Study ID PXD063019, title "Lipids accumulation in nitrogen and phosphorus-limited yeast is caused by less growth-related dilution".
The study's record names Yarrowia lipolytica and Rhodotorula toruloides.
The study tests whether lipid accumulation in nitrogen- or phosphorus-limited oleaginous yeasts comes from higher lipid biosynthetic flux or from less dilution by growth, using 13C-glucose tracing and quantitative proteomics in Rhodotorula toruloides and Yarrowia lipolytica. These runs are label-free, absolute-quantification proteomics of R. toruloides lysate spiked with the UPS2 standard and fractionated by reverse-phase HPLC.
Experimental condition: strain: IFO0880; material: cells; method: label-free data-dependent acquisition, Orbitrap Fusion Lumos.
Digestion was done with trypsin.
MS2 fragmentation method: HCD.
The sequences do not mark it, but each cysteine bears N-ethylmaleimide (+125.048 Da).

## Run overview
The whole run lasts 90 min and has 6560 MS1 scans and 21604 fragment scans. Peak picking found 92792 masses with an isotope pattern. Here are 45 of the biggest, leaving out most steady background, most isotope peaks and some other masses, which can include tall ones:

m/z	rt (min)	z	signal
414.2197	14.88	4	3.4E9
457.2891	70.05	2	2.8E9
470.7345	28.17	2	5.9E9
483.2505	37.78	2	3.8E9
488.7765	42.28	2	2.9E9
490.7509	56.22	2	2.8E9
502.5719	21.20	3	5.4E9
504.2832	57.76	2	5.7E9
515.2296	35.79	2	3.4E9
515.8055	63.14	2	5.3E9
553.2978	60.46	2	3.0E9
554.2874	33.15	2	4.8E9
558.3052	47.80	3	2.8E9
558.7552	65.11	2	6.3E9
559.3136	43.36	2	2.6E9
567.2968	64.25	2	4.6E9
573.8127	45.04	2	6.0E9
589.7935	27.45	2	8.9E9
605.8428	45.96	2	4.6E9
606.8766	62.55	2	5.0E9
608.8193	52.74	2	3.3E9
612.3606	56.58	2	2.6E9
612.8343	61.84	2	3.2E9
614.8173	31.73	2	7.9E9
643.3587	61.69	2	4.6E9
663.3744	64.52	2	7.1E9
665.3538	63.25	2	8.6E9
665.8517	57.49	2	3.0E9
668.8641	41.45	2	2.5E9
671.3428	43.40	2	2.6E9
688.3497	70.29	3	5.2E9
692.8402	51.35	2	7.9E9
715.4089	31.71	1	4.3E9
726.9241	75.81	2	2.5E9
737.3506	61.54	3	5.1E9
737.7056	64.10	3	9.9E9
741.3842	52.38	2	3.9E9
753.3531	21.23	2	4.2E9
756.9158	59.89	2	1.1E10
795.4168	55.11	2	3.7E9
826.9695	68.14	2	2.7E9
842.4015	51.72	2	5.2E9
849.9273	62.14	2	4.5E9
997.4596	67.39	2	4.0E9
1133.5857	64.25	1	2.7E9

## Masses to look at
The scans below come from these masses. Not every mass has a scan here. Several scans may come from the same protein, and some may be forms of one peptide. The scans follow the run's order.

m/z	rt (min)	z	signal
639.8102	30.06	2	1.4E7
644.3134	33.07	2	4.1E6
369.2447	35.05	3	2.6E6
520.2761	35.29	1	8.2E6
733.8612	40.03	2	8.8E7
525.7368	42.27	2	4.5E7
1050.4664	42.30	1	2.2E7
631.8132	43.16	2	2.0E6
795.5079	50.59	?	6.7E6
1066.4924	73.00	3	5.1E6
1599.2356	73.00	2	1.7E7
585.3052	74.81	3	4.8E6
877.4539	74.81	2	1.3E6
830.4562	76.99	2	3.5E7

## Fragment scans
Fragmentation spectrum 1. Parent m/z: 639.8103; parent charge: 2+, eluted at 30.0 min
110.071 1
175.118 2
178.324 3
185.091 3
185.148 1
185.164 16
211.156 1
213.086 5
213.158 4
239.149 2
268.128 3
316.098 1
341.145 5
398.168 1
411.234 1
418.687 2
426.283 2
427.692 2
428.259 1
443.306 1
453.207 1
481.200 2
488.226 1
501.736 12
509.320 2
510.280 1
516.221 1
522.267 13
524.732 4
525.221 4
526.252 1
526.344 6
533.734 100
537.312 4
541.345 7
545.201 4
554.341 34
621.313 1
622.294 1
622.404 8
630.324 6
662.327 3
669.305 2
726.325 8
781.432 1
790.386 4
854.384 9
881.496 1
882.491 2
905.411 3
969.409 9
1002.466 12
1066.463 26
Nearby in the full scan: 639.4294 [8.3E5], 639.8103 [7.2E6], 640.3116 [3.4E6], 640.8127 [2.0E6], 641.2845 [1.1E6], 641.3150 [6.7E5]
Peak labels: y1 +R 175.118 | y4 +PSY 522.267 | y5 +M(+15.99) 669.305 | y6 +G 726.325 | y7 +Q 854.384 | y7++ 427.692 | y8 +D 969.409 | y9 +P 1066.463 | y9++ 533.734 | b2 +VI 213.158 | y6-CH4SO 662.327 | y7-CH4SO 790.386 | y7-H2O++ 418.687 | y8-CH4SO 905.411 | y9-CH4SO 1002.466 | y9-CH4SO++ 501.736 | y9-H2O++ 524.732 | y9-NH3++ 525.221 | a2 185.164 | int. PS 185.091 | int. PD 213.086 | int. PDQ 341.145 | int. PDQG 398.168 | int. PDQGM(+15.99) 545.201
Best hit: VIPDQGM(+15.99)PSYR
Chance of being right: 99%
Protein: BY PROTMAP: gi|472586413|gb|EMS23941.1| DnaJ family protein [Rhodosporidium toruloides NP11] gi|647397499|emb|CDR40547.1| RHTO0S05e04764g1_1 [Rhodosporidium toruloides] (FGENESH: predicted gene_6.345, A0A0K3CG62)

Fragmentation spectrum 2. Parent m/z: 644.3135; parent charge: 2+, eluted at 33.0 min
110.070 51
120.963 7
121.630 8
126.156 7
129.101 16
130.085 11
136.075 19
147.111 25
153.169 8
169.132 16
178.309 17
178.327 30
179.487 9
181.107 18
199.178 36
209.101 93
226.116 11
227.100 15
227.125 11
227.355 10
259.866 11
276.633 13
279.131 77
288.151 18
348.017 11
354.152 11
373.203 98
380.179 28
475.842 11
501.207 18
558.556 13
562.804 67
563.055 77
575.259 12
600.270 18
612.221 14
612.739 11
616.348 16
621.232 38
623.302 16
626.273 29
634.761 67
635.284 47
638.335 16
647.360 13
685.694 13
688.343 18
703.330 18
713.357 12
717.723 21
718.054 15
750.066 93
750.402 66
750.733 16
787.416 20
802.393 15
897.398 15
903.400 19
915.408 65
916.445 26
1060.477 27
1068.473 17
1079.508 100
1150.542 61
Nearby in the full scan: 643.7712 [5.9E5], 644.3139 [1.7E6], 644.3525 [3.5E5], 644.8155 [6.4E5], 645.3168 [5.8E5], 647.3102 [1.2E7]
Peak labels: y1 +K 147.111 | y3 +PE 373.203 | y5 +SD 575.259 | y6 +L 688.343 | y7 +V 787.416 | y8 +E 916.445 | y9 +Y 1079.508 | y10 +A 1150.542 | b2 +HA 209.101 | b4 +YE 501.207 | b5 +V 600.270 | b6 +L 713.357 | b8 +SD 915.408 | y1-H2O 129.101 | y1-NH3 130.085 | y5-H2O++ 279.131 | b3-H2O 354.152 | b8-H2O 897.398 | a2 181.107 | int. PE 227.100 | immonium H 110.070 | immonium Y 136.075
Best hit: HAYEVLSDPEK
Chance of being right: 99%
Protein: BY PROTMAP: gi|472586413|gb|EMS23941.1| DnaJ family protein [Rhodosporidium toruloides NP11] gi|647397499|emb|CDR40547.1| RHTO0S05e04764g1_1 [Rhodosporidium toruloides] (FGENESH: predicted gene_6.345, A0A0K3CG62)

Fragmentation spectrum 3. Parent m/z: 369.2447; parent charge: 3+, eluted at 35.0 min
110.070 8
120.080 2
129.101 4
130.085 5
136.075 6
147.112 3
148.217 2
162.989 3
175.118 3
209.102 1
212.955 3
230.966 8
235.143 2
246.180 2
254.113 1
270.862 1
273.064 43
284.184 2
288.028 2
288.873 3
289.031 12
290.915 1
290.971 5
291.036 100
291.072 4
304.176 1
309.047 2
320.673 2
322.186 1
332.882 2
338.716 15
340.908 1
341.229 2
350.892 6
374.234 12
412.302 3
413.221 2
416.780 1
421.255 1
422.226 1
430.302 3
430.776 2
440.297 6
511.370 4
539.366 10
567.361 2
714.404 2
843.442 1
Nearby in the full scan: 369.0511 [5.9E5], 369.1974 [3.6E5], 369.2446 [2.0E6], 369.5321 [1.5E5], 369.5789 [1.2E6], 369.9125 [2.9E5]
Peak labels: y1 +K 147.112 | y2 +V 246.180 | y4 +AL 430.302 | y5 +H 567.361 | y5++ 284.184 | b3 +RLA 341.229 | b4 +V 440.297 | b5 +V 539.366 | b6++ +H 338.716 | b7++ +A 374.234 | b8++ +L 430.776 | y1-H2O 129.101 | y1-NH3 130.085 | a4 412.302 | a5 511.370 | int. HAL 322.186 | int. VHAL 421.255 | immonium H 110.070
Best hit: RLAVVHALVK
Chance of being right: 99%
Protein: DNA-directed RNA polymerase subunit (FGENESH: predicted gene_6.88, A0A0K3CFM9)

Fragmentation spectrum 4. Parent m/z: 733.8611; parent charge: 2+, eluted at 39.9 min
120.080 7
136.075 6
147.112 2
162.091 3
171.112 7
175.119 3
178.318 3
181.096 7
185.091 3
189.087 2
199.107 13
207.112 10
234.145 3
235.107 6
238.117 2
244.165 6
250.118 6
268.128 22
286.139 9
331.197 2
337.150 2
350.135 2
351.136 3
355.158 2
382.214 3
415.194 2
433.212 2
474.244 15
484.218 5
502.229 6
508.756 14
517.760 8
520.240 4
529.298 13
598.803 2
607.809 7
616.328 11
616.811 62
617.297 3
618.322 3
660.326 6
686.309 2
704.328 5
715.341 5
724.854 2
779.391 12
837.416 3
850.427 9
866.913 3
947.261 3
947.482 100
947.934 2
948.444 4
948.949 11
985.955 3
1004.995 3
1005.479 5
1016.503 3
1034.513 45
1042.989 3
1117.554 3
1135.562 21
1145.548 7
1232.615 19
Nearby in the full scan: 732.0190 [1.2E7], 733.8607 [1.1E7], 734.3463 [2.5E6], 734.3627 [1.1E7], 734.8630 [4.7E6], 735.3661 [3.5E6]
Peak labels: y1 +K 147.112 | y2 +P 244.165 | y3 +S 331.197 | y5 +PT 529.298 | y6 +S 616.328 | y7 +Y 779.391 | y8 +A 850.427 | y9 +P 947.482 | y9++ 474.244 | y10 +S 1034.513 | y10++ 517.760 | y11 +T 1135.562 | y12 +P 1232.615 | y12++ 616.811 | y13++ +S 660.326 | b2 +FS 235.107 | b5 +PTS 520.240 | b6 +P 617.297 | y10-H2O 1016.503 | y10-H2O++ 508.756 | y11-H2O 1117.554 | y12-H2O++ 607.809 | b4-H2O 415.194 | b5-H2O 502.229 | a2 207.112 | p-H2O++ 724.854 | int. PT-CO 171.112 | int. PT-H2O 181.096 | int. SP 185.091 | int. TS 189.087 | int. PT 199.107 | int. SPT-H2O 268.128 | int. SPT 286.139 | immonium F 120.080 | immonium Y 136.075
Best hit: FSPTSPAYSPTSPK
Chance of being right: 99%
Protein: DNA-directed RNA polymerase subunit (FGENESH: predicted gene_6.88, A0A0K3CFM9)

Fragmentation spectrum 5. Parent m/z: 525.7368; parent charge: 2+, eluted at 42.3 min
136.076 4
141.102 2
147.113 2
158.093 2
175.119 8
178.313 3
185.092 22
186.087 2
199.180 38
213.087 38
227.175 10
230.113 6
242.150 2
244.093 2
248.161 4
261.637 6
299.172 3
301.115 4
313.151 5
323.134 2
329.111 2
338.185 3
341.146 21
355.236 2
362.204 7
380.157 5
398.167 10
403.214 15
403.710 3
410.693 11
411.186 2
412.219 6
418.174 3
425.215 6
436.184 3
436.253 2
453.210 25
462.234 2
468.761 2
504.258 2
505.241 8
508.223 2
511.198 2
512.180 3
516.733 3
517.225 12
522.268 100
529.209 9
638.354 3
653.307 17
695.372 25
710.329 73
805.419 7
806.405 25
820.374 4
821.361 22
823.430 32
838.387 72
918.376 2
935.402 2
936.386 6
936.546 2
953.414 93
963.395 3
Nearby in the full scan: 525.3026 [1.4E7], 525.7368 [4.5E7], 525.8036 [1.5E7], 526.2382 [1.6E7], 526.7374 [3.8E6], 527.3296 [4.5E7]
Peak labels: y1 +R 175.119 | y2 +Y 338.185 | y3 +S 425.215 | y4 +P 522.268 | y4++ 261.637 | y5 +M 653.307 | y6 +G 710.329 | y7 +Q 838.387 | y8 +D 953.414 | b2 +PD 213.087 | b3 +Q 341.146 | b4 +G 398.167 | b5 +M 529.209 | y1-NH3 158.093 | y4-H2O 504.258 | y4-NH3 505.241 | y7-H2O 820.374 | y7-NH3 821.361 | y7-H2O++ 410.693 | y7-NH3++ 411.186 | y8-H2O 935.402 | y8-NH3 936.386 | b3-H2O 323.134 | b4-H2O 380.157 | b5-H2O 511.198 | b5-NH3 512.180 | a2 185.092 | a3 313.151 | p-H2O++ 516.733 | p-NH3++ 517.225 | int. QG 186.087 | int. DQ 244.093 | int. DQG 301.115 | immonium Y 136.076
Best hit: PDQGMPSYR
Chance of being right: 99%
Protein: BY PROTMAP: gi|472586413|gb|EMS23941.1| DnaJ family protein [Rhodosporidium toruloides NP11] gi|647397499|emb|CDR40547.1| RHTO0S05e04764g1_1 [Rhodosporidium toruloides] (FGENESH: predicted gene_6.345, A0A0K3CG62)

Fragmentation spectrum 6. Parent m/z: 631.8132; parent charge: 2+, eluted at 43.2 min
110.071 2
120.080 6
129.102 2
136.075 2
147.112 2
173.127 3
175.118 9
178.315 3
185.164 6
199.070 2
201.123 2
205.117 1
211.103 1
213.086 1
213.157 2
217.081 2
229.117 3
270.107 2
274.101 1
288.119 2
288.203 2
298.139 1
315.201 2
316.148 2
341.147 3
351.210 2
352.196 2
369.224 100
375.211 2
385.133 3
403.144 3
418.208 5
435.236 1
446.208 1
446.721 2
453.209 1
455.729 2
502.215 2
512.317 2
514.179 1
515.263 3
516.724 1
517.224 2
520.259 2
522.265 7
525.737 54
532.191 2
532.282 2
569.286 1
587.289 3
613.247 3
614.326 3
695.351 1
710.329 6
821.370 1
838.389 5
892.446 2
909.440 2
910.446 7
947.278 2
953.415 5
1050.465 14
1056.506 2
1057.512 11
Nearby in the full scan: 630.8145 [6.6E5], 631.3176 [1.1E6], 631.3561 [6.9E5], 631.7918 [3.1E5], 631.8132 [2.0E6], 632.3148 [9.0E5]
Against scan 1, the neutral mass is about 15.99 Da lighter. Shared peaks include that scan's b2, y1 and y4. Moved by the same mass, divided by the ion's charge: that scan's y6 to 710.329, y7 to 838.389, y8 to 953.415, y9 to 1050.465, y9++ to 525.737.
Peak labels: y1 +R 175.118 | y4 +PSY 522.265 | y6 +GM 710.329 | y7 +Q 838.389 | y8 +D 953.415 | y9 +P 1050.465 | y9++ 525.737 | b2 +VI 213.157 | y7-NH3 821.370 | y9-H2O++ 516.724 | y9-NH3++ 517.224 | a2 185.164 | int. PDQ 341.147 | immonium Y 136.075
Best hit: VIPDQGMPSYR
Chance of being right: 95%
Protein: BY PROTMAP: gi|472586413|gb|EMS23941.1| DnaJ family protein [Rhodosporidium toruloides NP11] gi|647397499|emb|CDR40547.1| RHTO0S05e04764g1_1 [Rhodosporidium toruloides] (FGENESH: predicted gene_6.345, A0A0K3CG62)

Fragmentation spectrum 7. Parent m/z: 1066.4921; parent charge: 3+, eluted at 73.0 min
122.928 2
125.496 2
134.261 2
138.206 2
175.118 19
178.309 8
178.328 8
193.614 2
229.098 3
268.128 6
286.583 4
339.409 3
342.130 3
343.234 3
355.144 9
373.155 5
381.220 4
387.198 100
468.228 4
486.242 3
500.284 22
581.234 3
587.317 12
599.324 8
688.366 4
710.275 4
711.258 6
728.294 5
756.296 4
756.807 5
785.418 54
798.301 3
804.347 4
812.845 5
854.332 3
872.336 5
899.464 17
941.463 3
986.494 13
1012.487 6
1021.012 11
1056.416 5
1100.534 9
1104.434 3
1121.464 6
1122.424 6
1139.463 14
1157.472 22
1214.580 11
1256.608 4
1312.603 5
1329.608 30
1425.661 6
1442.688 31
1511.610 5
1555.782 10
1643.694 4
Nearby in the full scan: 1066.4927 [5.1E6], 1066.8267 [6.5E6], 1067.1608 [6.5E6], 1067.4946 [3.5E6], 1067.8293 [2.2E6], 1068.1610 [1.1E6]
Peak labels: y1 +R 175.118 | y3 +PD 387.198 | y4 +L 500.284 | y5 +S 587.317 | y6 +T 688.366 | y7 +P 785.418 | y8 +N 899.464 | y9 +S 986.494 | y10 +N 1100.534 | y11 +N 1214.580 | y12 +D 1329.608 | y13 +L 1442.688 | y14 +I 1555.782 | y19++ 1021.012 | b7 728.294 | b9 +SG 872.336 | b11 +PS 1056.416 | b12 +T 1157.472 | y13-NH3 1425.661 | y19-NH3++ 1012.487 | b6-H2O 581.234 | b7-H2O 710.275 | b7-NH3 711.258 | b8-NH3 798.301 | b9-H2O 854.332 | b12-H2O 1139.463 | b16-H2O 1511.610 | int. PDE 342.130 | int. PMGS 373.155 | int. PMGSL 486.242 | int. PMGSLI 599.324
Best hit: QSNGPDESGPSTPMGSLILDNNSNPTSLPDR
Chance of being right: 99%
Protein: Pyrroline-5-carboxylate reductase (AAT19DRAFT_13432, A0A2T0AEI1)

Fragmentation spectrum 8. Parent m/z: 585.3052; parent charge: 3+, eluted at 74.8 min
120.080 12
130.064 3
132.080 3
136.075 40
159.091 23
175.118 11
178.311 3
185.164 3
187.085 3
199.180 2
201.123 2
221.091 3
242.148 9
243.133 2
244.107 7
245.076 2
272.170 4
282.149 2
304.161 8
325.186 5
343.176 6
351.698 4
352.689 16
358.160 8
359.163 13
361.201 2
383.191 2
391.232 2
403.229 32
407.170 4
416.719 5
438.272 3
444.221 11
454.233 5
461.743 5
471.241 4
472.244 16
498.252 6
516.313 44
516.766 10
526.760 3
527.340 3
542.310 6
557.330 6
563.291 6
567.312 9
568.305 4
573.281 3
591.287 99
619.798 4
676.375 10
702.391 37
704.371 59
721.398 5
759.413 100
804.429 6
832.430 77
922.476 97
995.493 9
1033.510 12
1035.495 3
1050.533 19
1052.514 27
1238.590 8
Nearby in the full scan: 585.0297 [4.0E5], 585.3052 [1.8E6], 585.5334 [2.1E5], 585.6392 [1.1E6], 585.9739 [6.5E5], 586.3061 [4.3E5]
Peak labels: y1 +R 175.118 | y2 +E 304.161 | y3 +V 403.229 | y4 +I 516.313 | y5 +W 702.391 | y5++ 351.698 | y6 +G 759.413 | y7 +Y 922.476 | y7++ 461.743 | y8 +Q 1050.533 | b4 444.221 | b5 +F 591.287 | b6 +L 704.371 | b6++ 352.689 | b7 +Q 832.430 | b7++ 416.719 | b8 +Y 995.493 | b8++ 498.252 | b9 +G 1052.514 | b9++ 526.760 | b10 +W 1238.590 | b10++ 619.798 | y8-NH3 1033.510 | y8-H2O++ 516.766 | b5-H2O 573.281 | b9-NH3 1035.495 | a5 563.291 | a6 676.375 | a7 804.429 | int. YG 221.091 | int. LQ 242.148 | int. GW 244.107 | int. YGW 407.170 | immonium F 120.080 | immonium Y 136.075 | immonium W 159.091
Best hit: RADTFLQYGWIVER
Chance of being right: 99%
Protein: DNA-directed RNA polymerase subunit (FGENESH: predicted gene_6.88, A0A0K3CFM9)

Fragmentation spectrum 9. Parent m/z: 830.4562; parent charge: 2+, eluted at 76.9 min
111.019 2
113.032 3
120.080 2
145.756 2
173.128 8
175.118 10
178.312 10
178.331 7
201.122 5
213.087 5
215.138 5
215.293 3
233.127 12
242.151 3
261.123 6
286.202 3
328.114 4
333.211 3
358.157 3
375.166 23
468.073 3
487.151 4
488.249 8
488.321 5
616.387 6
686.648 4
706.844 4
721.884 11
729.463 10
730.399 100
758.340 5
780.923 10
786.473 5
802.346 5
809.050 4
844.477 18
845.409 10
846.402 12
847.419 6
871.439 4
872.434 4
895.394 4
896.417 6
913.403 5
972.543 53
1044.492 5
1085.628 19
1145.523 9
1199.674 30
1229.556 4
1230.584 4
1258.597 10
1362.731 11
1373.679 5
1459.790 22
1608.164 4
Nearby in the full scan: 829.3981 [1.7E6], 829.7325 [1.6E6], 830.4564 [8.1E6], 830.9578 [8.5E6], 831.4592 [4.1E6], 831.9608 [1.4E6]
Peak labels: y1 +R 175.118 | y4 +TLV 488.321 | y5 +Q 616.387 | y6 +L 729.463 | y7 +D 844.477 | y8 +Q 972.543 | y9 +I 1085.628 | y10 +N 1199.674 | y11 +Y 1362.731 | y12 +P 1459.790 | y12++ 730.399 | y13++ +T 780.923 | b2 +VT 201.122 | y12-NH3++ 721.884 | a2 173.128 | int. TL 215.138 | int. PY-CO 233.127 | int. IQ 242.151 | int. PY 261.123 | int. PYN 375.166 | int. PYNI 488.249
Best hit: VTPYNIQDLQTLVR
Chance of being right: 99%
Protein: DNA-directed RNA polymerase subunit (FGENESH: predicted gene_6.88, A0A0K3CFM9)

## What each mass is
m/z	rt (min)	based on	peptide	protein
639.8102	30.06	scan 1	VIPDQGM(+15.99)PSYR	BY PROTMAP: gi|472586413|gb|EMS23941.1| DnaJ family protein [Rhodosporidium toruloides NP11] gi|647397499|emb|CDR40547.1| RHTO0S05e04764g1_1 [Rhodosporidium toruloides] (A0A0K3CG62)
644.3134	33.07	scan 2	HAYEVLSDPEK	BY PROTMAP: gi|472586413|gb|EMS23941.1| DnaJ family protein [Rhodosporidium toruloides NP11] gi|647397499|emb|CDR40547.1| RHTO0S05e04764g1_1 [Rhodosporidium toruloides] (A0A0K3CG62)
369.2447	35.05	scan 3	RLAVVHALVK	DNA-directed RNA polymerase subunit (A0A0K3CFM9)
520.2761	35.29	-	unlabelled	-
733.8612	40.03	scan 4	FSPTSPAYSPTSPK	DNA-directed RNA polymerase subunit (A0A0K3CFM9)
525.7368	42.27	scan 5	PDQGMPSYR	BY PROTMAP: gi|472586413|gb|EMS23941.1| DnaJ family protein [Rhodosporidium toruloides NP11] gi|647397499|emb|CDR40547.1| RHTO0S05e04764g1_1 [Rhodosporidium toruloides] (A0A0K3CG62)
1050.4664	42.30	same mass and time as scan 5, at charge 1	PDQGMPSYR	BY PROTMAP: gi|472586413|gb|EMS23941.1| DnaJ family protein [Rhodosporidium toruloides NP11] gi|647397499|emb|CDR40547.1| RHTO0S05e04764g1_1 [Rhodosporidium toruloides] (A0A0K3CG62)
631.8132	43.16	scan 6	VIPDQGMPSYR	BY PROTMAP: gi|472586413|gb|EMS23941.1| DnaJ family protein [Rhodosporidium toruloides NP11] gi|647397499|emb|CDR40547.1| RHTO0S05e04764g1_1 [Rhodosporidium toruloides] (A0A0K3CG62)
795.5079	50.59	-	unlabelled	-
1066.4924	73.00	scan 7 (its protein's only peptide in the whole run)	QSNGPDESGPSTPMGSLILDNNSNPTSLPDR	Pyrroline-5-carboxylate reductase (A0A2T0AEI1) (rests on one peptide)
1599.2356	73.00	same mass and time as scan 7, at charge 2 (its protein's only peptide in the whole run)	QSNGPDESGPSTPMGSLILDNNSNPTSLPDR	Pyrroline-5-carboxylate reductase (A0A2T0AEI1) (rests on one peptide)
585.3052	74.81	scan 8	RADTFLQYGWIVER	DNA-directed RNA polymerase subunit (A0A0K3CFM9)
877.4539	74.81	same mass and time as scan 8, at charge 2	RADTFLQYGWIVER	DNA-directed RNA polymerase subunit (A0A0K3CFM9)
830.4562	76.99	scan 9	VTPYNIQDLQTLVR	DNA-directed RNA polymerase subunit (A0A0K3CFM9)

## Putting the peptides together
- Scans 1, 2, 5 and 6: 3 peptides of BY PROTMAP: gi|472586413|gb|EMS23941.1| DnaJ family protein [Rhodosporidium toruloides NP11] gi|647397499|emb|CDR40547.1| RHTO0S05e04764g1_1 [Rhodosporidium toruloides] (FGENESH: predicted gene_6.345, A0A0K3CG62). These scans cover residues 50-60 and 309-319 of its 410 residues.
- Scans 3, 4, 8 and 9: 4 peptides of DNA-directed RNA polymerase subunit (FGENESH: predicted gene_6.88, A0A0K3CFM9). These scans cover residues 138-147, 393-406, 433-446 and 1670-1683 of its 1766 residues.